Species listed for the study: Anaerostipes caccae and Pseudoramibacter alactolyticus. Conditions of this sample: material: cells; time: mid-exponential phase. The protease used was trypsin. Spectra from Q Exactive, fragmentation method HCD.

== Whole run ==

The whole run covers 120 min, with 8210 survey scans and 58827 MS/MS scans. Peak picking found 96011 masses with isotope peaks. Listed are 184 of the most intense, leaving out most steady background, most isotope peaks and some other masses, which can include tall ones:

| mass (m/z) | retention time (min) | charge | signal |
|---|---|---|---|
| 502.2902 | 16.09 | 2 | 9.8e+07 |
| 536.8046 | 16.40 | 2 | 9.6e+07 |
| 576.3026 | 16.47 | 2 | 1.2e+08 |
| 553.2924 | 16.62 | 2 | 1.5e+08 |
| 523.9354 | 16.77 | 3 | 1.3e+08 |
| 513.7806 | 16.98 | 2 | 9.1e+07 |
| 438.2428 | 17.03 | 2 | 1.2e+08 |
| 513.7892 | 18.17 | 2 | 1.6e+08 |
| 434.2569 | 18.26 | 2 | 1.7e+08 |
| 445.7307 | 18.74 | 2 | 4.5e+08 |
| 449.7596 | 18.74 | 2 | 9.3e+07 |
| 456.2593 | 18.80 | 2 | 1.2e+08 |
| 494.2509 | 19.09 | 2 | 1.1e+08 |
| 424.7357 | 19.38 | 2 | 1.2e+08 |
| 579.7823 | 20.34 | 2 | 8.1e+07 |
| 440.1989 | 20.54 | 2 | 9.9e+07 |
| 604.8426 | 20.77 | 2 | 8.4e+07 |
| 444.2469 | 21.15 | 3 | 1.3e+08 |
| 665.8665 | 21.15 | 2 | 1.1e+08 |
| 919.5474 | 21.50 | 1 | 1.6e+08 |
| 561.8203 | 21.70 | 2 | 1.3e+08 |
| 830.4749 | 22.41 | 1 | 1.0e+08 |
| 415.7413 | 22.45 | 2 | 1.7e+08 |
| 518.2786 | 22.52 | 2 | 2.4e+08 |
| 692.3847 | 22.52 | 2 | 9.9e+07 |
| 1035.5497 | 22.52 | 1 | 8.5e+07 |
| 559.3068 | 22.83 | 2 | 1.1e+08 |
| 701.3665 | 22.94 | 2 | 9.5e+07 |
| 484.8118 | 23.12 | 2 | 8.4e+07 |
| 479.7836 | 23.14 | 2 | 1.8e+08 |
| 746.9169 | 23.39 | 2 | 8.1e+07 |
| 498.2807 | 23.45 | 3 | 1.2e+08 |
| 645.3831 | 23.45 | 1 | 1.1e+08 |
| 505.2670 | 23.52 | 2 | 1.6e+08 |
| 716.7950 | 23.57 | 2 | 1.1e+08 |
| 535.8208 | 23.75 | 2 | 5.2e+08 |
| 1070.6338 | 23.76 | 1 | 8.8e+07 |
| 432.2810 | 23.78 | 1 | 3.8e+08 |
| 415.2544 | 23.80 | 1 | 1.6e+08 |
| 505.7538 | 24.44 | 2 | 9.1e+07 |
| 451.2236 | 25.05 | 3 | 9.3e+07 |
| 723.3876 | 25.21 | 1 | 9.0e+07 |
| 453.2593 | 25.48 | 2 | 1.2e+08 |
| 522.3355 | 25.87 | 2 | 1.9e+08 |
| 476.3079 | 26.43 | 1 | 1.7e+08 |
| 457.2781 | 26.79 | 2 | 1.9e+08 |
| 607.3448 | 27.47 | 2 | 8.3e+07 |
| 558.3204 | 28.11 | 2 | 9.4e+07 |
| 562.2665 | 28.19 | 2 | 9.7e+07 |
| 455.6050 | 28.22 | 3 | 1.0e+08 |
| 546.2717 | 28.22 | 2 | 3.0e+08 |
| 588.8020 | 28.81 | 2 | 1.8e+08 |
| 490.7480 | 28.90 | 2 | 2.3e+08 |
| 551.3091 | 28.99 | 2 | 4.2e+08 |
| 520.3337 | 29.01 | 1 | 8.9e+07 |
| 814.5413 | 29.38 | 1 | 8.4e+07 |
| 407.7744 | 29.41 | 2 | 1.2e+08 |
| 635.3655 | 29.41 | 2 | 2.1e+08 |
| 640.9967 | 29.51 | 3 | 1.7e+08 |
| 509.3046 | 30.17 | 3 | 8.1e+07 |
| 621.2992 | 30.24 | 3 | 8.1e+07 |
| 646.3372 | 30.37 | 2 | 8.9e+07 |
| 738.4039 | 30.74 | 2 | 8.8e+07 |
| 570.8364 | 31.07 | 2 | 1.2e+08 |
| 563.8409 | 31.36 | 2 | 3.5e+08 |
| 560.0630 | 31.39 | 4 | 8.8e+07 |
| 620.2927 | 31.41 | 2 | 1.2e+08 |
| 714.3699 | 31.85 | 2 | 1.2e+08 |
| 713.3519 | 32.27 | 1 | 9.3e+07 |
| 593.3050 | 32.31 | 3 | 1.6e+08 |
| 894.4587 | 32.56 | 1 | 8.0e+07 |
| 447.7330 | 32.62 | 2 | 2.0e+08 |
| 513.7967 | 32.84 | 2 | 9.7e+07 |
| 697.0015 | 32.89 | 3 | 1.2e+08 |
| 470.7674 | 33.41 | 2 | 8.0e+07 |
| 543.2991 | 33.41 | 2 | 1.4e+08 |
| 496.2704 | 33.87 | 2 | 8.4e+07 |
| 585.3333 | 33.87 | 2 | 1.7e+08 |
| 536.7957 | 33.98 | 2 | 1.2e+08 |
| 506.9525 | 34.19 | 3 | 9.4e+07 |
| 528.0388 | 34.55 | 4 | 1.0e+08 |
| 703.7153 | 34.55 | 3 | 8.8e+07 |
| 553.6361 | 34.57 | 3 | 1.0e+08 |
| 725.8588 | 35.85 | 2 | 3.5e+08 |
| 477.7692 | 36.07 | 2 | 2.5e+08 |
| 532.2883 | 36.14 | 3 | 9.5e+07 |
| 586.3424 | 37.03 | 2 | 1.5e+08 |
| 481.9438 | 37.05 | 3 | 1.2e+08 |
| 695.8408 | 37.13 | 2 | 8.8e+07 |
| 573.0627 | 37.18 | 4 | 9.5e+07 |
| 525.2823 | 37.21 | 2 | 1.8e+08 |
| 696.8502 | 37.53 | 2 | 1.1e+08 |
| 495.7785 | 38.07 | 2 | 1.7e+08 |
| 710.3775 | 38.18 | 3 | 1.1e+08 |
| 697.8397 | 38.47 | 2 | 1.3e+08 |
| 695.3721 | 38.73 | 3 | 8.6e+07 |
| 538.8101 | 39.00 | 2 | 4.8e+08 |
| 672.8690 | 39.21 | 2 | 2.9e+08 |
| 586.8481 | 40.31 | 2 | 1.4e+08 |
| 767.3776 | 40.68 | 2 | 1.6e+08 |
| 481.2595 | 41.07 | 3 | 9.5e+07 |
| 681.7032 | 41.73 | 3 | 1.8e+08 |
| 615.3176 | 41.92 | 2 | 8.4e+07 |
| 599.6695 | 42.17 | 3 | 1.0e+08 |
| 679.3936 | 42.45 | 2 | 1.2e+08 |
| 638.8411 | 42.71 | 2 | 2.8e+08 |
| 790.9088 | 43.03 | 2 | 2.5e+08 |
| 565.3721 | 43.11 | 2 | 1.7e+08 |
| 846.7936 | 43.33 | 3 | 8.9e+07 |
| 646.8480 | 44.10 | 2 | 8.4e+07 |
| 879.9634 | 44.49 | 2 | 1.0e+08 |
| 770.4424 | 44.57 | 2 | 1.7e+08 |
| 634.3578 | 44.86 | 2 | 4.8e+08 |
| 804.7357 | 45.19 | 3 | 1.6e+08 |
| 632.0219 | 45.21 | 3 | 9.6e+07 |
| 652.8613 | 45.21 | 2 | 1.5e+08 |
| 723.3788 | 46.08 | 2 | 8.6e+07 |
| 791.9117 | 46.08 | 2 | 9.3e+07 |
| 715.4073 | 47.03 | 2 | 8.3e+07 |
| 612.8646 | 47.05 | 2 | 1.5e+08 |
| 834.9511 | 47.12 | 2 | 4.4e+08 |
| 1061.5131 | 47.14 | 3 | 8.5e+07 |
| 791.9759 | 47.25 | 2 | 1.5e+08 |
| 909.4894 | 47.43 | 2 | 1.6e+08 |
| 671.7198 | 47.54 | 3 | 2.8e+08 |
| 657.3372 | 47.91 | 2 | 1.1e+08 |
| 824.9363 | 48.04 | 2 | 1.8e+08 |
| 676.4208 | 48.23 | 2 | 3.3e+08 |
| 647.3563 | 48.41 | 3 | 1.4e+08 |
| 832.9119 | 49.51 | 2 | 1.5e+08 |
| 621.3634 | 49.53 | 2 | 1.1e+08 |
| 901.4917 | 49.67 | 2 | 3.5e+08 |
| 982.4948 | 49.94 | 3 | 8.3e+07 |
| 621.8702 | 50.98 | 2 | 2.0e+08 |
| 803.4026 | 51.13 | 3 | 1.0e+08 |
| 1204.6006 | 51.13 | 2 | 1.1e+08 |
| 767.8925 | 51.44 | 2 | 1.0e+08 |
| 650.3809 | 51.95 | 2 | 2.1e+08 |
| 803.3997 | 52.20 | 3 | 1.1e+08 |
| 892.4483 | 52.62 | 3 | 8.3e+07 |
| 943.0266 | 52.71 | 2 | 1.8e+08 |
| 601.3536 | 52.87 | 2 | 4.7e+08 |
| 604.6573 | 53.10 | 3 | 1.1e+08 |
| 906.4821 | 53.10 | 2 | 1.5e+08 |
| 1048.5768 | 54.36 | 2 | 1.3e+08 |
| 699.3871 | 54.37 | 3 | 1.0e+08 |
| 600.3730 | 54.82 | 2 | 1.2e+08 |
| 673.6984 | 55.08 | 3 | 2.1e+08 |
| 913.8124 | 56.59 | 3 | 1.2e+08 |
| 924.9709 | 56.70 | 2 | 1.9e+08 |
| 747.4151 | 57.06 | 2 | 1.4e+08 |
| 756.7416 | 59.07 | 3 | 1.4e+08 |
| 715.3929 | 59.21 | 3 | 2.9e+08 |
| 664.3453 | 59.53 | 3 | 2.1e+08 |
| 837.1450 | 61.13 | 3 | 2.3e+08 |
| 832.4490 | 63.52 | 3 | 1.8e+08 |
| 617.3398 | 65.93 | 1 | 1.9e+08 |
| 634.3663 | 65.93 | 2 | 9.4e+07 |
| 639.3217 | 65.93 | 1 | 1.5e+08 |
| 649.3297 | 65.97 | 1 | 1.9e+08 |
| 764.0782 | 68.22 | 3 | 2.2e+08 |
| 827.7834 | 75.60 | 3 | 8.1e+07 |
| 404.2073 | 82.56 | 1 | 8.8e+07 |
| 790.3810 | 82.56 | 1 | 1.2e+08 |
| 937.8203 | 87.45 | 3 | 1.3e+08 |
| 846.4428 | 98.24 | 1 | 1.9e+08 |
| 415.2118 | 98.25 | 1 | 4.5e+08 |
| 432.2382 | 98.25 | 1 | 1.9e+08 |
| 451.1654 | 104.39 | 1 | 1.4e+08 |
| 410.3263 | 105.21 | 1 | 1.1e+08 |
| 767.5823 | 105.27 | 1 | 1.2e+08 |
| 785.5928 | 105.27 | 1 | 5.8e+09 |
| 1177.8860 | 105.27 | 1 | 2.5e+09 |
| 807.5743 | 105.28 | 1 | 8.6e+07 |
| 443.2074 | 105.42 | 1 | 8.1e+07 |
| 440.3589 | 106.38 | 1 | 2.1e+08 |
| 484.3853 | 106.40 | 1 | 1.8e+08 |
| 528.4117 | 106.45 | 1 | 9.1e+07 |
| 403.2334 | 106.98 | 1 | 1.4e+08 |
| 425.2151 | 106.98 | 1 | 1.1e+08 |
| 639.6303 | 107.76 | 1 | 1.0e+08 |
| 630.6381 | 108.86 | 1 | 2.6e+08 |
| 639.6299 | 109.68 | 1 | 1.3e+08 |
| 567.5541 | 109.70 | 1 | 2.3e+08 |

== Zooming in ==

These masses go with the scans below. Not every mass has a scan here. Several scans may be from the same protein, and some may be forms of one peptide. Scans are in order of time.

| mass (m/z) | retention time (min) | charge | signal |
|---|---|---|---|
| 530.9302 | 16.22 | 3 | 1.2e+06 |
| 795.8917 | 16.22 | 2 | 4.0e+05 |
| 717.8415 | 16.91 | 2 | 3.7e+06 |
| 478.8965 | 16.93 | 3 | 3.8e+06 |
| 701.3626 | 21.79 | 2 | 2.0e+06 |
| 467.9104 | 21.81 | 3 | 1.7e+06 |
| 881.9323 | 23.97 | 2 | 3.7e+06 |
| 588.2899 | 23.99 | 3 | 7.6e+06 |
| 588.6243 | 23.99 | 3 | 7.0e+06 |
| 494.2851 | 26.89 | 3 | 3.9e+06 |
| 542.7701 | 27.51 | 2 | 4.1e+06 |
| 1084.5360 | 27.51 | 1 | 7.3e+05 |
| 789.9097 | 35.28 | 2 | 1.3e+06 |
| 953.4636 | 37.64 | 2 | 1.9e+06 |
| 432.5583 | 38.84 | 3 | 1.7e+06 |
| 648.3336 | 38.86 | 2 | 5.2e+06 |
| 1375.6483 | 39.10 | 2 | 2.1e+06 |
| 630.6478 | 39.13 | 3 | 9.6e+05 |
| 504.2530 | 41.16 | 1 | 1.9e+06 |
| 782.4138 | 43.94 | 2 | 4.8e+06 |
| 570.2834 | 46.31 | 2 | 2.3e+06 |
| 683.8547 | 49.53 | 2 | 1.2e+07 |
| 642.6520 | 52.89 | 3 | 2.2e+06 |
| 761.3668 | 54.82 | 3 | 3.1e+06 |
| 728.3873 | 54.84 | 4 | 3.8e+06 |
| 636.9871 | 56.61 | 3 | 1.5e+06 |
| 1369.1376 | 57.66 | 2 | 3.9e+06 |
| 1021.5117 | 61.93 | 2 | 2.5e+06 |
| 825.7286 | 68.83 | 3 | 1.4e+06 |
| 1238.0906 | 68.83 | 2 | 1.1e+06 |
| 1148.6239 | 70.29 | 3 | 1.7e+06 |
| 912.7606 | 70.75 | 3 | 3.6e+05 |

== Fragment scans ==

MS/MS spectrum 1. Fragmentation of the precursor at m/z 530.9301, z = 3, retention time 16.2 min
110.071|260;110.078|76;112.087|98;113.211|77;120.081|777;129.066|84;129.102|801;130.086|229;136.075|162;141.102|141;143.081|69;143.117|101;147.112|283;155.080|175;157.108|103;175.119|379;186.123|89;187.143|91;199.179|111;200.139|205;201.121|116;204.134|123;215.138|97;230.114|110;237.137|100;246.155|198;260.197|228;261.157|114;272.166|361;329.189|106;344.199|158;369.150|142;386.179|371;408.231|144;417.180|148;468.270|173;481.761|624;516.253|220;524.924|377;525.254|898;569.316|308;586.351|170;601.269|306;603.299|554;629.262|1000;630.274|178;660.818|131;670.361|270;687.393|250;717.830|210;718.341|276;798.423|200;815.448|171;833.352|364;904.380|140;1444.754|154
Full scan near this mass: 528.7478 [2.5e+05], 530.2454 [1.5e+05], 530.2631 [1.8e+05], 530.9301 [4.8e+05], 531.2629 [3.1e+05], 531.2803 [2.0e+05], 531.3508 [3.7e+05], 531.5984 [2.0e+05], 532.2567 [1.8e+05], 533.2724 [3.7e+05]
Proposed sequence: RGGDGGEFGATTGRPR - confident, 99%
Protein: Adenylosuccinate synthetase (purA, B0MBL3, Anaerostipes caccae)
Interpreted peaks: {"175.119": "y1+", "687.393": "y6+", "344.199": "y6++", "815.448": "y8+", "408.231": "y8++", "481.761": "y9++", "603.299": "y12++", "660.818": "y13++", "717.830": "y15++", "386.179": "b4+", "629.262": "b7+", "833.352": "b9+", "417.180": "b9++", "904.380": "b10+", "157.108": "y1-H2O+", "468.270": "y4-NH3+", "569.316": "y5-NH3+", "670.361": "y6-NH3+", "798.423": "y8-NH3+", "369.150": "b4-NH3+", "601.269": "a7+", "524.924": "precursor-H2O+++", "525.254": "precursor-NH3+++", "129.066": "int GA", "230.114": "int GAT", "112.087": "immonium R-NH3", "120.081": "immonium F"}

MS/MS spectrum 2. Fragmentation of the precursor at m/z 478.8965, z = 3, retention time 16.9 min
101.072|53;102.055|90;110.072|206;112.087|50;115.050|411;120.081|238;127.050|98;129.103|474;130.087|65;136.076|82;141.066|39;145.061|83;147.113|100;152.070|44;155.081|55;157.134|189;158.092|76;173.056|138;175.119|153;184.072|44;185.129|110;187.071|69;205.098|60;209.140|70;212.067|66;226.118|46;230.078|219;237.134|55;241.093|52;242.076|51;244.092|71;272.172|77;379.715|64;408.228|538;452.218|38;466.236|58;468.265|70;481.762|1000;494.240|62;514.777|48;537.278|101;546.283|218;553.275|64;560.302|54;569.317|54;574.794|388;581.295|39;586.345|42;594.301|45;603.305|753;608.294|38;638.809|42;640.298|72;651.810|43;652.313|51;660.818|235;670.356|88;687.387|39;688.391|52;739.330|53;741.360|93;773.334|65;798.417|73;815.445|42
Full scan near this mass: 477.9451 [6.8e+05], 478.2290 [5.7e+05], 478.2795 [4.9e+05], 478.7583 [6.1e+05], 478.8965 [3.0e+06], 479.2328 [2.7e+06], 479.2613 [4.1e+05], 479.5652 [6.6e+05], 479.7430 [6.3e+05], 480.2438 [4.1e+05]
Against scan 1, the neutral mass is about 156.10 Da lighter. Shared peaks include that scan's y1+, y6+, y8+, y8++, y9++, y12++ and y13++. Moved by the same mass: scan 1's b4+ to 230.078 (b3+ here).
Proposed sequence: GGDGGEFGATTGRPR - confident, 99%
Protein: Adenylosuccinate synthetase (purA, B0MBL3, Anaerostipes caccae)
Interpreted peaks: {"175.119": "y1+", "272.172": "y2+", "586.345": "y5+", "687.387": "y6+", "379.715": "y7++", "815.445": "y8+", "408.228": "y8++", "481.762": "y9++", "546.283": "y10++", "574.794": "y11++", "603.305": "y12++", "660.818": "y13++", "115.050": "b2+", "230.078": "b3+", "158.092": "y1-NH3+", "468.265": "y4-NH3+", "569.317": "y5-NH3+", "670.356": "y6-NH3+", "798.417": "y8-NH3+", "537.278": "y10-H2O++", "594.301": "y12-H2O++", "651.810": "y13-H2O++", "652.313": "y13-NH3++", "212.067": "b3-H2O+", "145.061": "int GD-CO", "173.056": "int GD", "187.071": "int GE", "205.098": "int FG", "244.092": "int GGE", "102.055": "immonium E", "112.087": "immonium R-NH3", "120.081": "immonium F"}

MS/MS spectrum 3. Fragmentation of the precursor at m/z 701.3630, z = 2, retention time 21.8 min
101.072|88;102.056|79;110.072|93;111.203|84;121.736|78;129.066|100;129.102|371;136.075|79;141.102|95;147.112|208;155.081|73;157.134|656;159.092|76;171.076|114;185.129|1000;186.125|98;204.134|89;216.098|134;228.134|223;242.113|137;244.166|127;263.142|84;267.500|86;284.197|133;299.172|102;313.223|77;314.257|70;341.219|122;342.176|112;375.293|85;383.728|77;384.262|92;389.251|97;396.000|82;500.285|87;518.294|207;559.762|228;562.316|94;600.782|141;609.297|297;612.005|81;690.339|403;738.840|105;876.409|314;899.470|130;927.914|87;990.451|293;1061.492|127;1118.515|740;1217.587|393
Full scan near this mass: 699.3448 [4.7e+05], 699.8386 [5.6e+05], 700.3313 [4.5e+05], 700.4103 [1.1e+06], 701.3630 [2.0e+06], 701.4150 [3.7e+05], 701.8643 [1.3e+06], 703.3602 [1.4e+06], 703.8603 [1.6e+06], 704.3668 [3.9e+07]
Proposed sequence: AIVGANWGDEGKGK - confident, 99%
Protein: Adenylosuccinate synthetase (purA, B0MBL3, Anaerostipes caccae)
Interpreted peaks: {"147.112": "y1+", "204.134": "y2+", "389.251": "y4+", "518.294": "y5+", "690.339": "y7+", "876.409": "y8+", "990.451": "y9+", "1061.492": "y10+", "1118.515": "y11+", "559.762": "y11++", "1217.587": "y12+", "609.297": "y12++", "185.129": "b2+", "284.197": "b3+", "341.219": "b4+", "129.102": "y1-H2O+", "186.125": "y2-H2O+", "500.285": "y5-H2O+", "600.782": "y12-NH3++", "157.134": "a2+", "313.223": "a4+", "101.072": "int GA-CO", "129.066": "int GA", "228.134": "int VGA", "342.176": "int VGAN", "102.056": "immonium E", "159.092": "immonium W"}

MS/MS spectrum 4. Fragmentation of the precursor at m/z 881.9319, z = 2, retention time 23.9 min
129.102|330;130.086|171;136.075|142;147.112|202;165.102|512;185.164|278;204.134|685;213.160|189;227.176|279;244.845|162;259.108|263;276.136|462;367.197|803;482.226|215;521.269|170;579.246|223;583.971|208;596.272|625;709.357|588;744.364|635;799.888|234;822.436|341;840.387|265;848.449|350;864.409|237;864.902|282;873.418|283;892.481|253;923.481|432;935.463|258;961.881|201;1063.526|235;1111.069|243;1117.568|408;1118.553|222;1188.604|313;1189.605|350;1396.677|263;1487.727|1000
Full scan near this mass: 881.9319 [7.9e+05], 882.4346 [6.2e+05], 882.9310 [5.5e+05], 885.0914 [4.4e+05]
Proposed sequence: FQGGANAGHTIINDYGK - confident, 99%
Protein: Adenylosuccinate synthetase (purA, B0MBL3, Anaerostipes caccae)
Interpreted peaks: {"147.112": "y1+", "204.134": "y2+", "367.197": "y3+", "482.226": "y4+", "596.272": "y5+", "709.357": "y6+", "822.436": "y7+", "923.481": "y8+", "1117.568": "y10+", "1188.604": "y11+", "1487.727": "y15+", "744.364": "y15++", "276.136": "b2+", "840.387": "b9+", "1396.677": "b14+", "129.102": "y1-H2O+", "130.086": "y1-NH3+", "579.246": "y5-NH3+", "799.888": "y16-NH3++", "259.108": "b2-NH3+", "873.418": "precursor-NH3++", "227.176": "int II", "136.075": "immonium Y", "1189.605": "y11+ iso1"}

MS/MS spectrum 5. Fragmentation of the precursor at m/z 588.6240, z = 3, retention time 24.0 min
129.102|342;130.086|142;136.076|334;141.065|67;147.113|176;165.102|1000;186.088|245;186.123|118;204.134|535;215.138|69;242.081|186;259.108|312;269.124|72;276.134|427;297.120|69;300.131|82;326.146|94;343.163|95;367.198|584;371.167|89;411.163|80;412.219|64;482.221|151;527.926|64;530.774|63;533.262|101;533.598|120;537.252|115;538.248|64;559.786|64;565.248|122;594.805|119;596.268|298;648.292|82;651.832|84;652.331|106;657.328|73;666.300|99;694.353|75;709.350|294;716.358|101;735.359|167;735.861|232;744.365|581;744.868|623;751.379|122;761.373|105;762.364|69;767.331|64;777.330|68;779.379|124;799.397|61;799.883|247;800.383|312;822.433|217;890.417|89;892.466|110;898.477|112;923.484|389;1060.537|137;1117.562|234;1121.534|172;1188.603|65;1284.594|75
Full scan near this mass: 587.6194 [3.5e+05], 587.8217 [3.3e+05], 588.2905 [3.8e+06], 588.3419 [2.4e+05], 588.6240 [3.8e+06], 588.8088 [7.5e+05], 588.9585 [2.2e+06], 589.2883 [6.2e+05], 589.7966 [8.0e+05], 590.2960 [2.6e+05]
Proposed sequence: FQGGANAGHTIINDYGK with an M+1 precursor - confident, 99%
Protein: Adenylosuccinate synthetase (purA, B0MBL3, Anaerostipes caccae)
Interpreted peaks: {"147.113": "y1+", "204.134": "y2+", "367.198": "y3+", "482.221": "y4+", "596.268": "y5+", "709.350": "y6+", "822.433": "y7+", "923.484": "y8+", "1060.537": "y9+", "530.774": "y9++", "1117.562": "y10+", "1188.603": "y11+", "594.805": "y11++", "651.832": "y12++", "744.365": "y15++", "276.134": "b2+", "129.102": "y1-H2O+", "130.086": "y1-NH3+", "186.123": "y2-H2O+", "735.359": "y15-H2O++", "799.397": "y16-H2O++", "259.108": "b2-NH3+", "186.088": "int QG", "215.138": "int TI", "300.131": "int GGAN", "343.163": "int IND", "136.076": "immonium Y", "652.331": "y12++ iso1", "735.861": "y15-H2O++ iso1", "744.868": "y15++ iso1"}

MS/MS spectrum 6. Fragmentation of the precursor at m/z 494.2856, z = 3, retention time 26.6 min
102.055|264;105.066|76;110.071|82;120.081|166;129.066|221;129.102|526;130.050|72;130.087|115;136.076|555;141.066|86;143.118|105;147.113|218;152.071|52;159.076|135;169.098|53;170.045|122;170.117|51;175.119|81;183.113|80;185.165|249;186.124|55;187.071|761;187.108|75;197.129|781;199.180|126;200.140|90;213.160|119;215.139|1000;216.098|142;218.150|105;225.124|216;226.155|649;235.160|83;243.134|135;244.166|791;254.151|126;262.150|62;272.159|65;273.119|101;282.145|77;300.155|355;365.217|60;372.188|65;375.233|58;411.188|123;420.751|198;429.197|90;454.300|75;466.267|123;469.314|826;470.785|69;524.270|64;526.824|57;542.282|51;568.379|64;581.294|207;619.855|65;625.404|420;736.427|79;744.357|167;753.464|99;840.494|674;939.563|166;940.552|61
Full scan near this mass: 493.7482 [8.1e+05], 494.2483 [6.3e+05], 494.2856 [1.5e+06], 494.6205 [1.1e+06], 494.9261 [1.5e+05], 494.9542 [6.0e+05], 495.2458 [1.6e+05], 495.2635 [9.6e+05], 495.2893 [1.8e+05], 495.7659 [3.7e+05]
Proposed sequence: EIGEIVSQGVPKPK - confident, 99%
Protein: Adenylosuccinate synthetase (purA, B0MBL3, Anaerostipes caccae)
Interpreted peaks: {"147.113": "y1+", "244.166": "y2+", "469.314": "y4+", "235.160": "y4++", "568.379": "y5+", "625.404": "y6+", "753.464": "y7+", "840.494": "y8+", "420.751": "y8++", "939.563": "y9+", "526.824": "y10++", "619.855": "y12++", "243.134": "b2+", "300.155": "b3+", "429.197": "b4+", "542.282": "b5+", "129.102": "y1-H2O+", "130.087": "y1-NH3+", "226.155": "y2-H2O+", "225.124": "b2-H2O+", "282.145": "b3-H2O+", "411.188": "b4-H2O+", "524.270": "b5-H2O+", "102.055": "a1+", "215.139": "a2+", "272.159": "a3+", "159.076": "int GE-CO", "169.098": "int VS-H2O", "185.165": "int IV-CO", "187.071": "int GE", "187.108": "int VS", "197.129": "int VP", "213.160": "int IV", "216.098": "int SQ", "254.151": "int GVP", "273.119": "int SQG", "372.188": "int VSQG"}
Probable second peptide in the scan: ELYDTFAK [z=2] - y2+ 218.150, y3+ 365.217, y4+ 466.267, y5+ 581.294, y6+ 744.357

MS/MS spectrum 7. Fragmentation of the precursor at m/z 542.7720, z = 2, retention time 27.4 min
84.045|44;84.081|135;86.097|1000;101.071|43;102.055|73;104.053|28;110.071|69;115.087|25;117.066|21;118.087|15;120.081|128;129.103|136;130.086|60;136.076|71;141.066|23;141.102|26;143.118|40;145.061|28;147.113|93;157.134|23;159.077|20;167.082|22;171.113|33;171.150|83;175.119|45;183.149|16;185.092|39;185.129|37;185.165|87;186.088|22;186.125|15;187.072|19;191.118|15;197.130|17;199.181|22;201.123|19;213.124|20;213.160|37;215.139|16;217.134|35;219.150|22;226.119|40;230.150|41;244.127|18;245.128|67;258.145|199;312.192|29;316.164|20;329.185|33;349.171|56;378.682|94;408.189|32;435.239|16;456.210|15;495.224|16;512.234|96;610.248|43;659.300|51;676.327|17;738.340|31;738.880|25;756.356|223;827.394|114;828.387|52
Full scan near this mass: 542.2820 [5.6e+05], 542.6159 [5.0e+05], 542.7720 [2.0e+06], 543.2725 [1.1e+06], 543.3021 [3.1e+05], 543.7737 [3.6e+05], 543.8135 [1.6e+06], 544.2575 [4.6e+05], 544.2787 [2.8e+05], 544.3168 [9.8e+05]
Proposed sequence: SGIAPFYSDK - confident, 99%
Protein: Adenylosuccinate synthetase (purA, B0MBL3, Anaerostipes caccae)
Interpreted peaks: {"147.113": "y1+", "349.171": "y3+", "512.234": "y4+", "659.300": "y5+", "756.356": "y6+", "378.682": "y6++", "827.394": "y7+", "145.061": "b2+", "258.145": "b3+", "329.185": "b4+", "129.103": "y1-H2O+", "130.086": "y1-NH3+", "244.127": "y2-H2O+", "738.340": "y6-H2O+", "117.066": "a2+", "230.150": "a3+", "143.118": "int GI-CO", "157.134": "int IA-CO", "171.113": "int GI", "185.129": "int IA", "217.134": "int PF-CO", "245.128": "int PF", "316.164": "int APF", "408.189": "int PFY", "495.224": "int PFYS", "610.248": "int PFYSD", "84.081": "immonium K-NH3", "86.097": "immonium L/I", "120.081": "immonium F", "136.076": "immonium Y"}

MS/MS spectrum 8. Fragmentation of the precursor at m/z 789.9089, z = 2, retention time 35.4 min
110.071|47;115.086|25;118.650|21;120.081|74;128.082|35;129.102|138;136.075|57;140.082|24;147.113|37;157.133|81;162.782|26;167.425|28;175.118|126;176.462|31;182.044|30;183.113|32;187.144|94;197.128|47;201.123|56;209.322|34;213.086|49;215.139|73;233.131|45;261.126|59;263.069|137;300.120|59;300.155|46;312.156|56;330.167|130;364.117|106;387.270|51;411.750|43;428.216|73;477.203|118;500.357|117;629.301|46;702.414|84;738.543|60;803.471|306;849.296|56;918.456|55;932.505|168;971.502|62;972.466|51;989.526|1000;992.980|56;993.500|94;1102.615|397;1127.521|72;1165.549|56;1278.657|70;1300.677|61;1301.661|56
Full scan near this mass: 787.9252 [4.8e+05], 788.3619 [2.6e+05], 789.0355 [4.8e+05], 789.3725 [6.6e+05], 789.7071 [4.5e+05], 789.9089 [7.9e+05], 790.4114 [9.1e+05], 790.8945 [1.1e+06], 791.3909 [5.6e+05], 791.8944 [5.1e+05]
Proposed sequence: ITDM[Oxidation]LGETSDIIVR - confident, 99%
Protein: Adenylosuccinate synthetase (purA, B0MBL3, Anaerostipes caccae)
Interpreted peaks: {"175.118": "y1+", "387.270": "y3+", "500.357": "y4+", "702.414": "y6+", "803.471": "y7+", "932.505": "y8+", "989.526": "y9+", "1102.615": "y10+", "215.139": "b2+", "330.167": "b3+", "477.203": "b4+", "1300.677": "y12-CH4SO+", "197.128": "b2-H2O+", "312.156": "b3-H2O+", "629.301": "b6-H2O+", "187.144": "a2+", "233.131": "int M[Oxidation]L-CO", "261.126": "int M[Oxidation]L", "263.069": "int DM[Oxidation]", "300.155": "int LGE", "364.117": "int TDM[Oxidation]"}

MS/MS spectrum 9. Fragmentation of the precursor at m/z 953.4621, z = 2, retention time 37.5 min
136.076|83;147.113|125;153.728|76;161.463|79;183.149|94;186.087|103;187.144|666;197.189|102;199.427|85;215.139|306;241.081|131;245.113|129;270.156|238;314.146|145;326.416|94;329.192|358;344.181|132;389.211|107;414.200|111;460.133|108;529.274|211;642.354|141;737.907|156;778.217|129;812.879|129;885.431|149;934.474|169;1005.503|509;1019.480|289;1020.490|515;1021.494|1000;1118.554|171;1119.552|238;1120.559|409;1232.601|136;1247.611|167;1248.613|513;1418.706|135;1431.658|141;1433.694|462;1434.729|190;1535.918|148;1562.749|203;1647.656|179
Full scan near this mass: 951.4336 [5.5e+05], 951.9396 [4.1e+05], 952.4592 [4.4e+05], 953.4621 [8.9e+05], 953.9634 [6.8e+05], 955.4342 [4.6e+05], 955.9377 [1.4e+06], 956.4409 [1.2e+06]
Proposed sequence: no confident match

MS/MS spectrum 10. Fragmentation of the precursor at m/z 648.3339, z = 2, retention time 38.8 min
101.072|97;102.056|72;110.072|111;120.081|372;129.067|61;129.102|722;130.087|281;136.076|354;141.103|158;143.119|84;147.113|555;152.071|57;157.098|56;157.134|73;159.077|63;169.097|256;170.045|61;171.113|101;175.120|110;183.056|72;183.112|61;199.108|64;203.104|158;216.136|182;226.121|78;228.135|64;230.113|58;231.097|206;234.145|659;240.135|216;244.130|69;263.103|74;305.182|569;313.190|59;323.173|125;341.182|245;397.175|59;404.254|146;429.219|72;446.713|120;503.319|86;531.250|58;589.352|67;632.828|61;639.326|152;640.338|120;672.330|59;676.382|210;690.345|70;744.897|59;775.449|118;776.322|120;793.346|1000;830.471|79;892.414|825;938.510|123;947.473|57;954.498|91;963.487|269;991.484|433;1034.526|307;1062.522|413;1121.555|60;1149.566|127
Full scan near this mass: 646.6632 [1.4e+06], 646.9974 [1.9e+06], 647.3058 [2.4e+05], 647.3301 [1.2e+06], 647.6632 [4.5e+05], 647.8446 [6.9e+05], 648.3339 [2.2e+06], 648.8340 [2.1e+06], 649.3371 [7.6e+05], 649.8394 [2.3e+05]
Proposed sequence: RMGWFDVVASK - confident, 99%
Protein: Adenylosuccinate synthetase (purA, B0MBL3, Anaerostipes caccae)
Interpreted peaks: {"147.113": "y1+", "234.145": "y2+", "305.182": "y3+", "404.254": "y4+", "503.319": "y5+", "531.250": "b4+", "793.346": "b6+", "397.175": "b6++", "892.414": "b7+", "446.713": "b7++", "991.484": "b8+", "1062.522": "b9+", "129.102": "y1-H2O+", "130.087": "y1-NH3+", "216.136": "y2-H2O+", "1121.555": "y10-H2O+", "776.322": "b6-NH3+", "963.487": "a8+", "1034.526": "a9+", "639.326": "precursor-H2O++", "143.119": "int VA-CO", "159.077": "int AS", "171.113": "int VA", "263.103": "int FD", "120.081": "immonium F"}

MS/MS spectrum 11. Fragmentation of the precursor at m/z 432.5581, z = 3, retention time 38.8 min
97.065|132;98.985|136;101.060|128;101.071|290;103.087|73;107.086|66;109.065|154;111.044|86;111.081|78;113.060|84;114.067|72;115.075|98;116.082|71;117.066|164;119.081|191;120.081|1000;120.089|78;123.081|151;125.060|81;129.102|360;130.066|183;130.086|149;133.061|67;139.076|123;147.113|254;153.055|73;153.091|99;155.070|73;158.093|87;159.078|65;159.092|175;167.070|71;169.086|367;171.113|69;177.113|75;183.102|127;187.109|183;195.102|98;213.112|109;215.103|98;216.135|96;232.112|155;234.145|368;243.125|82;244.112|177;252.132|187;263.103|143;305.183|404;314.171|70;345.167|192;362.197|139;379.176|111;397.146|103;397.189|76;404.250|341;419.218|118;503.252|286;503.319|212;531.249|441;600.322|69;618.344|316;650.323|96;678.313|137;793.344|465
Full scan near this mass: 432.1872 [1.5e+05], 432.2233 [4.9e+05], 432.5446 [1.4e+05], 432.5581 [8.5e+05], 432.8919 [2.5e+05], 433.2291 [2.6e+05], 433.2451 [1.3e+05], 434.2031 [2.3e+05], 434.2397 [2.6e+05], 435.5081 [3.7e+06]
Same neutral mass as scan 10, at another charge and at about the same time. Shared peaks include that scan's b4+, b6+, y1+, y2+, y3+, y4+ and y5+.
Proposed sequence: RMGWFDVVASK - confident, 99%
Protein: Adenylosuccinate synthetase (purA, B0MBL3, Anaerostipes caccae)
Interpreted peaks: {"147.113": "y1+", "234.145": "y2+", "305.183": "y3+", "404.250": "y4+", "503.319": "y5+", "618.344": "y6+", "345.167": "b3+", "531.249": "b4+", "678.313": "b5+", "793.344": "b6+", "129.102": "y1-H2O+", "130.086": "y1-NH3+", "216.135": "y2-H2O+", "503.252": "a4+", "650.323": "a5+", "171.113": "int VA", "187.109": "int DV-CO", "215.103": "int DV", "263.103": "int FD", "314.171": "int DVV", "120.081": "immonium F", "159.092": "immonium W"}

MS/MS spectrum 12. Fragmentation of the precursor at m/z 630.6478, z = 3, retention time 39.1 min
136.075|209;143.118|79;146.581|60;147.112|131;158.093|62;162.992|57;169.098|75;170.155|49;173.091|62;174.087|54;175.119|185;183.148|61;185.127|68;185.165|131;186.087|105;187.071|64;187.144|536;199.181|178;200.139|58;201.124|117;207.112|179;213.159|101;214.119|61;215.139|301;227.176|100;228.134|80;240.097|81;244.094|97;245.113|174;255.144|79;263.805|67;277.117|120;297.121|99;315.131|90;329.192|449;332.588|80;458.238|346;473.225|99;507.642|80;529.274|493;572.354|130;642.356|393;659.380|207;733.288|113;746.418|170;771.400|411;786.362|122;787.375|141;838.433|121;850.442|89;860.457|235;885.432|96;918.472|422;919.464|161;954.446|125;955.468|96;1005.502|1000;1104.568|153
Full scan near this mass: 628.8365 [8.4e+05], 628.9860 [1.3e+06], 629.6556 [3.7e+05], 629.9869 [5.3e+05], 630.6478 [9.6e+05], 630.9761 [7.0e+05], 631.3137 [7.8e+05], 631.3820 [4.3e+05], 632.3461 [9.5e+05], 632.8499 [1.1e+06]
Proposed sequence: TLEEGQQVSFEIAEGPR - confident, 99%
Protein: Cold-shock DNA-binding domain protein (ANACAC_00103, B0M9E0, Anaerostipes caccae)
Interpreted peaks: {"175.119": "y1+", "329.192": "y3+", "458.238": "y4+", "529.274": "y5+", "642.356": "y6+", "771.400": "y7+", "918.472": "y8+", "1005.502": "y9+", "1104.568": "y10+", "215.139": "b2+", "473.225": "b4+", "786.362": "b7+", "885.432": "b8+", "158.093": "y1-NH3+", "255.144": "y2-NH3+", "954.446": "b9-H2O+", "187.144": "a2+", "185.127": "int IA", "186.087": "int GQ", "187.071": "int EG", "200.139": "int QV-CO", "228.134": "int QV", "277.117": "int FE", "297.121": "int EGQ-H2O", "315.131": "int EGQ"}

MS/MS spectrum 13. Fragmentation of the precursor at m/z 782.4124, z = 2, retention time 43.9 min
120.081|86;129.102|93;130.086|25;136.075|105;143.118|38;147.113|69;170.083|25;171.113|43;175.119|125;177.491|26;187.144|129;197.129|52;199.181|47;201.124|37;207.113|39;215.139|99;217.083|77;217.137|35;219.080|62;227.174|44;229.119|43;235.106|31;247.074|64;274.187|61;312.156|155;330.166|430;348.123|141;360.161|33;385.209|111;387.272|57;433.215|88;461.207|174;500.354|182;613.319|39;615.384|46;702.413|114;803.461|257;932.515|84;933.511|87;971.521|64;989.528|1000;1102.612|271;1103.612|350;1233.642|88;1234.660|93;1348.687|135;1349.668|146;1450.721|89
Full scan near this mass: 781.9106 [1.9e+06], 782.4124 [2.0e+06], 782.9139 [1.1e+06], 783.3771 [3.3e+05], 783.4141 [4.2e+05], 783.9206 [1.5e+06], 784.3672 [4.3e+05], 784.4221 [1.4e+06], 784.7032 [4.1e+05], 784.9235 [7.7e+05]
Proposed sequence: ITDMLGETSDIIVR with an M+1 precursor - confident, 99%
Protein: Adenylosuccinate synthetase (purA, B0MBL3, Anaerostipes caccae)
Interpreted peaks: {"175.119": "y1+", "274.187": "y2+", "387.272": "y3+", "500.354": "y4+", "615.384": "y5+", "702.413": "y6+", "803.461": "y7+", "932.515": "y8+", "989.528": "y9+", "1102.612": "y10+", "1233.642": "y11+", "1348.687": "y12+", "215.139": "b2+", "330.166": "b3+", "461.207": "b4+", "971.521": "y9-H2O+", "197.129": "b2-H2O+", "312.156": "b3-H2O+", "187.144": "a2+", "433.215": "a4+", "143.118": "int LG-CO", "171.113": "int LG", "199.181": "int II-CO", "201.124": "int DI-CO", "217.083": "int TD", "219.080": "int DM-CO", "227.174": "int II", "229.119": "int DI", "247.074": "int DM", "348.123": "int TDM", "360.161": "int DML", "933.511": "y8+ iso1", "1103.612": "y10+ iso1"}

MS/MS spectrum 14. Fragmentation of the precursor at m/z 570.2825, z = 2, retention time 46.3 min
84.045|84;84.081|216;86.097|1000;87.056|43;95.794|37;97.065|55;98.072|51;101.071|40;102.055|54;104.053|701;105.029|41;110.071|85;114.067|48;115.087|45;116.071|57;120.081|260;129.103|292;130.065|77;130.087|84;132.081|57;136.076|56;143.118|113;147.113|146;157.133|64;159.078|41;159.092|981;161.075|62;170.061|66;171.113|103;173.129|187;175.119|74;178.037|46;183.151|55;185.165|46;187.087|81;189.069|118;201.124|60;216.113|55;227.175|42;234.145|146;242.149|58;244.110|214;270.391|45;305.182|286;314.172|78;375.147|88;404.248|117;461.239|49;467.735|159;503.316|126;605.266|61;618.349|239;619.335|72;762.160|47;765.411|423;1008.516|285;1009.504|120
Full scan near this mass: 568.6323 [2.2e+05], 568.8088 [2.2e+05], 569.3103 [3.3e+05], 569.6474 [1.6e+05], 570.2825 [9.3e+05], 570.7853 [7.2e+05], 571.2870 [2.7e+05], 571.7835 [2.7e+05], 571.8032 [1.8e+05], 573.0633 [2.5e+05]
Compared with scan 11, this peptide measures about 156.10 Da lighter. Shared peaks include scan 11's y1+, y2+, y3+, y4+, y5+ and y6+. Shifted by that mass: scan 11's b3+ to 189.069 (b2+ here), b4+ to 375.147 (b3+ here).
Proposed sequence: MGWFDVVASK - confident, 99%
Protein: Adenylosuccinate synthetase (purA, B0MBL3, Anaerostipes caccae)
Interpreted peaks: {"147.113": "y1+", "234.145": "y2+", "305.182": "y3+", "404.248": "y4+", "503.316": "y5+", "618.349": "y6+", "765.411": "y7+", "1008.516": "y9+", "189.069": "b2+", "375.147": "b3+", "129.103": "y1-H2O+", "130.087": "y1-NH3+", "467.735": "y8-NH3++", "161.075": "a2+", "143.118": "int VA-CO", "159.078": "int AS", "171.113": "int VA", "216.113": "int GW-CO", "244.110": "int GW", "314.172": "int DVV", "461.239": "int FDVV", "84.081": "immonium K-NH3", "104.053": "immonium M", "120.081": "immonium F", "159.092": "immonium W"}

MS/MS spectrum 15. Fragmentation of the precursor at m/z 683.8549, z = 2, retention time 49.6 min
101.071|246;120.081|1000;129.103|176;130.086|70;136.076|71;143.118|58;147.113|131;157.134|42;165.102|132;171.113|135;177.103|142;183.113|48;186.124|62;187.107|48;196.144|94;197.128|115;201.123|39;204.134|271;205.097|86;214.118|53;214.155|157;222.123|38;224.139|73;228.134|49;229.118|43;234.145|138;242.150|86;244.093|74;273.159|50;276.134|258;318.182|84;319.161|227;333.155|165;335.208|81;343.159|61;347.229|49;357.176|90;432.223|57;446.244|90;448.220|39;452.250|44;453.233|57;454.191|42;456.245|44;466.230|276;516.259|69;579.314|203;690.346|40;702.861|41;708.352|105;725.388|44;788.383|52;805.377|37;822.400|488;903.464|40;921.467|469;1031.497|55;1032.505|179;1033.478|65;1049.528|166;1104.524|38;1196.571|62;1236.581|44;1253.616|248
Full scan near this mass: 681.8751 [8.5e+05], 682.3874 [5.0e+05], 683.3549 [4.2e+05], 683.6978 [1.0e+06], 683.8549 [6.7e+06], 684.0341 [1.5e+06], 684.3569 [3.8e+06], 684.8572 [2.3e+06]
Proposed sequence: IGFQVNELFDGK - confident, 99%
Protein: Adenylosuccinate synthetase (purA, B0MBL3, Anaerostipes caccae)
Interpreted peaks: {"147.113": "y1+", "204.134": "y2+", "319.161": "y3+", "466.230": "y4+", "579.314": "y5+", "708.352": "y6+", "822.400": "y7+", "921.467": "y8+", "1049.528": "y9+", "1253.616": "y11+", "171.113": "b2+", "318.182": "b3+", "446.244": "b4+", "129.103": "y1-H2O+", "130.086": "y1-NH3+", "186.124": "y2-H2O+", "187.107": "y2-NH3+", "448.220": "y4-H2O+", "690.346": "y6-H2O+", "805.377": "y7-NH3+", "903.464": "y8-H2O+", "1032.505": "y9-NH3+", "516.259": "y9-H2O++", "1236.581": "y11-NH3+", "143.118": "a2+", "177.103": "int GF-CO", "205.097": "int GF", "214.118": "int VN", "228.134": "int QV", "244.093": "int NE", "276.134": "int FQ", "333.155": "int GFQ", "343.159": "int VNE", "357.176": "int NEL", "432.223": "int GFQV", "456.245": "int VNEL", "101.071": "immonium Q", "120.081": "immonium F"}

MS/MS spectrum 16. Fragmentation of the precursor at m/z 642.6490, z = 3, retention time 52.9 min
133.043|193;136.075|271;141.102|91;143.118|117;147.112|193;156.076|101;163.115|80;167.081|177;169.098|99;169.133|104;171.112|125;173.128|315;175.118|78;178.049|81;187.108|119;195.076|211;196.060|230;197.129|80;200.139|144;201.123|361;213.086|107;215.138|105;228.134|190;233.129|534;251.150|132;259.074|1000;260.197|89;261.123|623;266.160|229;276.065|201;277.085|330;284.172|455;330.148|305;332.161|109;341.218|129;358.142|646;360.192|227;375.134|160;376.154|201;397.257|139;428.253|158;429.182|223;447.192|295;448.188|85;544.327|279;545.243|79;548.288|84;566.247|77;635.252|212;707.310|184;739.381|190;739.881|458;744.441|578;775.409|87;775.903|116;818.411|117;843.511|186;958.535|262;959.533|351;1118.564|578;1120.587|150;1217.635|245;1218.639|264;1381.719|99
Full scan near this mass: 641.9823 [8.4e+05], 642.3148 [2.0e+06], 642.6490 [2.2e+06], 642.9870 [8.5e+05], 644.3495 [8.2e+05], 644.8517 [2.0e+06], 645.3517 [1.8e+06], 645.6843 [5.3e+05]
Proposed sequence: EM[Oxidation]VAPYVC[Carbamidomethyl]DVSLFLHK with an M+2 precursor - fairly confident, 90%
Protein: Adenylosuccinate synthetase (purA, B0MBL3, Anaerostipes caccae)
Interpreted peaks: {"147.112": "y1+", "284.172": "y2+", "397.257": "y3+", "544.327": "y4+", "744.441": "y6+", "843.511": "y7+", "958.535": "y8+", "1118.564": "y9+", "1217.635": "y10+", "739.381": "y12++", "277.085": "b2+", "376.154": "b3+", "447.192": "b4+", "707.310": "b6+", "266.160": "y2-H2O+", "213.086": "b2-CH4SO+", "259.074": "b2-H2O+", "358.142": "b3-H2O+", "429.182": "b4-H2O+", "141.102": "int AP-CO", "143.118": "int VA-CO", "169.098": "int AP", "171.112": "int VA", "173.128": "int SL-CO", "187.108": "int VS", "201.123": "int SL", "233.129": "int PY-CO", "251.150": "int LH", "261.123": "int PY", "276.065": "int C[Carbamidomethyl]D", "332.161": "int APY", "360.192": "int PYV", "375.134": "int VC[Carbamidomethyl]D", "635.252": "int PYVC[Carbamidomethyl]D", "133.043": "immonium C(cam)", "136.075": "immonium Y", "739.881": "y12++ iso1", "959.533": "y8+ iso1", "1218.639": "y10+ iso1"}

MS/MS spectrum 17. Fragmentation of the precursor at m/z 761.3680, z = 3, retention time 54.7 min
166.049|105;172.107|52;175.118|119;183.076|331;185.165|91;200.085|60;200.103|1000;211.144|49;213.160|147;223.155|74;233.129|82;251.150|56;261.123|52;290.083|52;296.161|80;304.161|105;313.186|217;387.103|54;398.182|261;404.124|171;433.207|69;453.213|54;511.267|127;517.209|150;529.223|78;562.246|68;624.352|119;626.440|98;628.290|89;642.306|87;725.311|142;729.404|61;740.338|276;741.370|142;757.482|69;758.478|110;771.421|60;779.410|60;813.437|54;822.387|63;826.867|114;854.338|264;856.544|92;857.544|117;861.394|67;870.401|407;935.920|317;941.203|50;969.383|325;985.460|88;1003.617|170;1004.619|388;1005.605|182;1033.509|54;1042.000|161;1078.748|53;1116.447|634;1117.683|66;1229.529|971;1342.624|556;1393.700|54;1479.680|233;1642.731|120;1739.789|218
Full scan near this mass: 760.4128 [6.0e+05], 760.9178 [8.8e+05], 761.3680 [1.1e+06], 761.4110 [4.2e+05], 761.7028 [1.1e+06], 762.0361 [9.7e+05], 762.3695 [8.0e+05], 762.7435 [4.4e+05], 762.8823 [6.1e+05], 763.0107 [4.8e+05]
Proposed sequence: AQIVMPYHILFDEYEEER - confident, 99%
Protein: Adenylosuccinate synthetase (purA, B0MBL3, Anaerostipes caccae)
Interpreted peaks: {"175.118": "y1+", "304.161": "y2+", "433.207": "y3+", "562.246": "y4+", "725.311": "y5+", "854.338": "y6+", "969.383": "y7+", "1116.447": "y8+", "1229.529": "y9+", "1342.624": "y10+", "1479.680": "y11+", "740.338": "y11++", "1642.731": "y12+", "1739.789": "y13+", "870.401": "y13++", "935.920": "y14++", "985.460": "y15++", "1042.000": "y16++", "200.103": "b2+", "313.186": "b3+", "861.394": "y13-H2O++", "183.076": "b2-NH3+", "296.161": "b3-NH3+", "172.107": "a2+", "185.165": "int IV-CO", "213.160": "int IV", "223.155": "int HI-CO", "233.129": "int PY-CO", "251.150": "int HI", "261.123": "int PY", "398.182": "int PYH", "511.267": "int PYHI", "529.223": "int MPYH", "624.352": "int PYHIL", "771.421": "int PYHILF"}

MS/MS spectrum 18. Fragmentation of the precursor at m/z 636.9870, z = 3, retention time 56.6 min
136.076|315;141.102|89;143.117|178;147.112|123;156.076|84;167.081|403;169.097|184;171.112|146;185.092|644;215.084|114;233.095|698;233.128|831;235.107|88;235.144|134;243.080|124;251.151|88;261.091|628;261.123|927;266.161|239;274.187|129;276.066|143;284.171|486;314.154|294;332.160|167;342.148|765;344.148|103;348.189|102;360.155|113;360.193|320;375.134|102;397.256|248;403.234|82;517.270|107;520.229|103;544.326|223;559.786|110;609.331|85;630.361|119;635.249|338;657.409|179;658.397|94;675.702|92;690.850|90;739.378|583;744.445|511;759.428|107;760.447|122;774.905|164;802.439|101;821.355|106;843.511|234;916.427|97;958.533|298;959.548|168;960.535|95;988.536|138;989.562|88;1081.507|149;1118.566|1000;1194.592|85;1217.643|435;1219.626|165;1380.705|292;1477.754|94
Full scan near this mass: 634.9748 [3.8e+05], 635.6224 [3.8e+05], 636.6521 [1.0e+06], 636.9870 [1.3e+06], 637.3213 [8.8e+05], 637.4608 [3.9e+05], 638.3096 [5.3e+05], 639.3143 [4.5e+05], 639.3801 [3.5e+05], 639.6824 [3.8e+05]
Proposed sequence: EMVAPYVC[Carbamidomethyl]DVSLFLHK with an M+1 precursor - confident, 99%
Protein: Adenylosuccinate synthetase (purA, B0MBL3, Anaerostipes caccae)
Interpreted peaks: {"147.112": "y1+", "284.171": "y2+", "397.256": "y3+", "544.326": "y4+", "657.409": "y5+", "744.445": "y6+", "843.511": "y7+", "958.533": "y8+", "1118.566": "y9+", "559.786": "y9++", "1217.643": "y10+", "609.331": "y10++", "1380.705": "y11+", "690.850": "y11++", "1477.754": "y12+", "739.378": "y12++", "774.905": "y13++", "261.091": "b2+", "360.155": "b3+", "266.161": "y2-H2O+", "243.080": "b2-H2O+", "342.148": "b3-H2O+", "233.095": "a2+", "332.160": "a3+", "141.102": "int AP-CO", "143.117": "int VA-CO", "169.097": "int AP", "171.112": "int VA", "233.128": "int PY-CO", "251.151": "int LH", "261.123": "int PY", "276.066": "int C[Carbamidomethyl]D", "360.193": "int PYV", "375.134": "int VC[Carbamidomethyl]D", "635.249": "int PYVC[Carbamidomethyl]D", "136.076": "immonium Y"}

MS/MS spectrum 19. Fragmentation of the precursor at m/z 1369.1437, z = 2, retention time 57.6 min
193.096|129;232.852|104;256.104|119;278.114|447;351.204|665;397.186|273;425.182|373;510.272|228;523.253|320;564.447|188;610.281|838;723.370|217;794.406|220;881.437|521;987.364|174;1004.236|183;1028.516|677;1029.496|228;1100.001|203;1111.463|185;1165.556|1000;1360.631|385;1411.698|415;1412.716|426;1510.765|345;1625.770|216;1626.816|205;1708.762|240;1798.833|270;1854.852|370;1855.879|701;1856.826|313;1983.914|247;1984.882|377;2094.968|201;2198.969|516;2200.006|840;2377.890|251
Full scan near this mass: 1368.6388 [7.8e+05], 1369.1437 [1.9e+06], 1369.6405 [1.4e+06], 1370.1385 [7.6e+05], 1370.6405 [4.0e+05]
Proposed sequence: GYGFISQEGGDDVFVHFSAISGDGFK with an M+1 precursor - confident, 99%
Protein: Cold-shock DNA-binding domain protein (ANACAC_00103, B0M9E0, Anaerostipes caccae)
Interpreted peaks: {"351.204": "y3+", "523.253": "y5+", "610.281": "y6+", "723.370": "y7+", "794.406": "y8+", "881.437": "y9+", "1028.516": "y10+", "1165.556": "y11+", "1411.698": "y13+", "1510.765": "y14+", "1625.770": "y15+", "1854.852": "y18+", "1983.914": "y19+", "2198.969": "y21+", "1100.001": "y21++", "278.114": "b3+", "425.182": "b4+", "1111.463": "b11+", "1708.762": "b16+", "2094.968": "y20-NH3+", "193.096": "a2+", "397.186": "a4+"}

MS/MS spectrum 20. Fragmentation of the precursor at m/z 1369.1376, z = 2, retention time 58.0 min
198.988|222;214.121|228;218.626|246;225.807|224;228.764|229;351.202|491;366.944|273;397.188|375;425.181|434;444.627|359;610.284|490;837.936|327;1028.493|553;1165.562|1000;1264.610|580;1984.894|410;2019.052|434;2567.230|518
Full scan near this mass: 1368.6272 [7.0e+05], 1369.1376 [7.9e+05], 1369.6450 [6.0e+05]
Proposed sequence: GYGFISQEGGDDVFVHFSAISGDGFK with an M+1 precursor - tentative, 60%; another sequence or form - tentative, 40%
Protein: Cold-shock DNA-binding domain protein (ANACAC_00103, B0M9E0, Anaerostipes caccae), if the peptide is right
Interpreted peaks: {"351.202": "y3+", "610.284": "y6+", "1028.493": "y10+", "1165.562": "y11+", "425.181": "b4+", "397.188": "a4+"}

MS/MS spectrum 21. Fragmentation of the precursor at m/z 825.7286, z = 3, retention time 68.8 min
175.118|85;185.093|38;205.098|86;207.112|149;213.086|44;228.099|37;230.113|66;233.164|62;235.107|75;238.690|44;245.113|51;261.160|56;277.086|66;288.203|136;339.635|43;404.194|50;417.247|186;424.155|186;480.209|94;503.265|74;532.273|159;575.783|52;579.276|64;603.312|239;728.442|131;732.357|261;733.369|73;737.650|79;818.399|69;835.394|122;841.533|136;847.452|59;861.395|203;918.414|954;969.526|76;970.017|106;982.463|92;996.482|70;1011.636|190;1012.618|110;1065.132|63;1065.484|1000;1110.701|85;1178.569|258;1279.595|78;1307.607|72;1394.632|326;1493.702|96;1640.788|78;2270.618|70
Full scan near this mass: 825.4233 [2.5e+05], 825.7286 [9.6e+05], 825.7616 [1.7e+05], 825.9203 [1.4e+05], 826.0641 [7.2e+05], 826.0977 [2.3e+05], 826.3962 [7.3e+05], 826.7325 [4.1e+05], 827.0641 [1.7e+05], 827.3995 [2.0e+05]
Proposed sequence: AYSSAVGAGAFVSEIFGEEADELR - confident, 99%
Protein: Adenylosuccinate synthetase (purA, B0MBL3, Anaerostipes caccae)
Interpreted peaks: {"175.118": "y1+", "288.203": "y2+", "417.247": "y3+", "532.273": "y4+", "603.312": "y5+", "732.357": "y6+", "861.395": "y7+", "918.414": "y8+", "1065.484": "y9+", "1178.569": "y10+", "1307.607": "y11+", "1394.632": "y12+", "1493.702": "y13+", "1640.788": "y14+", "235.107": "b2+", "480.209": "b5+", "579.276": "b6+", "835.394": "b10+", "982.463": "b11+", "1279.595": "b14-H2O+", "207.112": "a2+", "205.098": "int FG", "233.164": "int IF-CO", "261.160": "int IF"}
Probable second peptide in the scan: M[Oxidation]EFITYETEGFVGILTINRPK [z=3] - b2+ 277.086, b3+ 424.155, y6+ 728.442, y9+ 1011.636, y10+ 1110.701

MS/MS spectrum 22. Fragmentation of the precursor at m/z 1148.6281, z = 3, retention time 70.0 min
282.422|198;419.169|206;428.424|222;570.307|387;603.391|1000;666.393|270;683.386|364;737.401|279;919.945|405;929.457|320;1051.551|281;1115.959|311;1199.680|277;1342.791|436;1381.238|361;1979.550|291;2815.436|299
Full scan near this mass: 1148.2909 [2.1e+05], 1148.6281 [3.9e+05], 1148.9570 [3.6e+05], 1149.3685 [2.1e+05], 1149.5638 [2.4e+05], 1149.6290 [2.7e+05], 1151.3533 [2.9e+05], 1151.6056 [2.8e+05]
Proposed sequence: FALHTLPSGVFYDHTTSIIGN[Deamidated]GVALNIPVLFK with an M+1 precursor - tentative, 45%; FALHTLPSGVFYDHTTSIIGNGVALN[Deamidated]IPVLFK with an M+1 precursor - doubtful, 10%; FALHTLPSGVFYDHTTSIIGNGVALNIPVLFK with an M+2 precursor - doubtful, 5%; another sequence or form - tentative, 40%
Protein: Adenylosuccinate synthetase (purA, B0MBL3, Anaerostipes caccae), if the peptide is right
Interpreted peaks (top candidate): {"603.391": "y5+", "1342.791": "y13+", "570.307": "b5+", "683.386": "b6+"}

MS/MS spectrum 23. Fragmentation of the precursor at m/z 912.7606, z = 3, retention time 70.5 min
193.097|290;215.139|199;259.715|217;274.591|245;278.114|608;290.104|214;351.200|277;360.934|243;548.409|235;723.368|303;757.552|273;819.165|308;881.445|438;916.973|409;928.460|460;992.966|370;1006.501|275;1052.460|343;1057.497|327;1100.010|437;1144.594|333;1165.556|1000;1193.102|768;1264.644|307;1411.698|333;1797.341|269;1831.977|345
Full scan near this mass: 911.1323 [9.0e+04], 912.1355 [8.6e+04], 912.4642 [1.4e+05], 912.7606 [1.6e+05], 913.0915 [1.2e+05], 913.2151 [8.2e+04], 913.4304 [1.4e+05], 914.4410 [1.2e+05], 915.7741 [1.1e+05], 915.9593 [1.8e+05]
Proposed sequence: GYGFISQEGGDDVFVHFSAISGDGFK - fairly confident, 90%
Protein: Cold-shock DNA-binding domain protein (ANACAC_00103, B0M9E0, Anaerostipes caccae)
Interpreted peaks: {"351.200": "y3+", "723.368": "y7+", "881.445": "y9+", "1165.556": "y11+", "1264.644": "y12+", "1411.698": "y13+", "1100.010": "y21++", "278.114": "b3+", "193.097": "a2+"}

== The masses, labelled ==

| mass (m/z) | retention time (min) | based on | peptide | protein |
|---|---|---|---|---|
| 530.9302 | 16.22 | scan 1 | RGGDGGEFGATTGRPR | purA |
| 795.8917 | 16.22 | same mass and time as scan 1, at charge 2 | RGGDGGEFGATTGRPR | purA |
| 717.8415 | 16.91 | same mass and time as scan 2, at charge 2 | GGDGGEFGATTGRPR | purA |
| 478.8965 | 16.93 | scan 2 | GGDGGEFGATTGRPR | purA |
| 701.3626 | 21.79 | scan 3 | AIVGANWGDEGKGK | purA |
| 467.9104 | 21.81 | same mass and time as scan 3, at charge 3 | AIVGANWGDEGKGK | purA |
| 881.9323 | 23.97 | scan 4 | FQGGANAGHTIINDYGK | purA |
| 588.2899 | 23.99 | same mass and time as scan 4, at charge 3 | FQGGANAGHTIINDYGK | purA |
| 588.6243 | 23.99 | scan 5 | FQGGANAGHTIINDYGK with an M+1 precursor | purA |
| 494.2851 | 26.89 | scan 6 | EIGEIVSQGVPKPK | purA |
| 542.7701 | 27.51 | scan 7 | SGIAPFYSDK | purA |
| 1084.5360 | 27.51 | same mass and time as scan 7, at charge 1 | SGIAPFYSDK | purA |
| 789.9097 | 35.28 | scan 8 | ITDM[Oxidation]LGETSDIIVR | purA |
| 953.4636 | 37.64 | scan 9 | unknown | - |
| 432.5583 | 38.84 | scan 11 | RMGWFDVVASK | purA |
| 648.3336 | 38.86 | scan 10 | RMGWFDVVASK | purA |
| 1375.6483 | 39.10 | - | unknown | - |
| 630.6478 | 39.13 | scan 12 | TLEEGQQVSFEIAEGPR | Cold-shock DNA-binding domain protein (B0M9E0) |
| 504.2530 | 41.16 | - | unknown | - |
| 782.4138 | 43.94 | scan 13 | ITDMLGETSDIIVR with an M+1 precursor | purA |
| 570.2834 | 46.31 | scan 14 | MGWFDVVASK | purA |
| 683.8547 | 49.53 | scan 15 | IGFQVNELFDGK | purA |
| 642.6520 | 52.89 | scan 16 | EM[Oxidation]VAPYVC[Carbamidomethyl]DVSLFLHK with an M+2 precursor | purA |
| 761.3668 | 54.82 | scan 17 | AQIVMPYHILFDEYEEER | purA |
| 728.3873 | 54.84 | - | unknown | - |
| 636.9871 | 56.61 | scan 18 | EMVAPYVC[Carbamidomethyl]DVSLFLHK with an M+1 precursor | purA |
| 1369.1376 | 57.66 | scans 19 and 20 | GYGFISQEGGDDVFVHFSAISGDGFK with an M+1 precursor | Cold-shock DNA-binding domain protein (B0M9E0) |
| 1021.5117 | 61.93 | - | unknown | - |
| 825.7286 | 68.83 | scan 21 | AYSSAVGAGAFVSEIFGEEADELR | purA |
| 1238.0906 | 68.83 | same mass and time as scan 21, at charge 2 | AYSSAVGAGAFVSEIFGEEADELR | purA |
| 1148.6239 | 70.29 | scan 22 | FALHTLPSGVFYDHTTSIIGN[Deamidated]GVALNIPVLFK with an M+1 precursor (only a guess) | purA, if the peptide is right |
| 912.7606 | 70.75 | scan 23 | GYGFISQEGGDDVFVHFSAISGDGFK | Cold-shock DNA-binding domain protein (B0M9E0) |

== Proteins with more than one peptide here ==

- Scans 1, 2, 3, 4, 5, 6, 7, 8, 10, 11, 13, 14, 15, 16, 17, 18 and 21: 13 peptides of Adenylosuccinate synthetase (purA, B0MBL3, Anaerostipes caccae). These scans cover residues 4-48, 81-94, 101-118, 129-138, 142-153, 193-208, 266-289 and 291-317 of its 428 residues. Scan 22 may belong here too.
- Scans 12, 19 and 23: 2 peptides of Cold-shock DNA-binding domain protein (ANACAC_00103, B0M9E0, Anaerostipes caccae). These scans cover residues 14-56 of its 67 residues. Scan 20 may belong here too.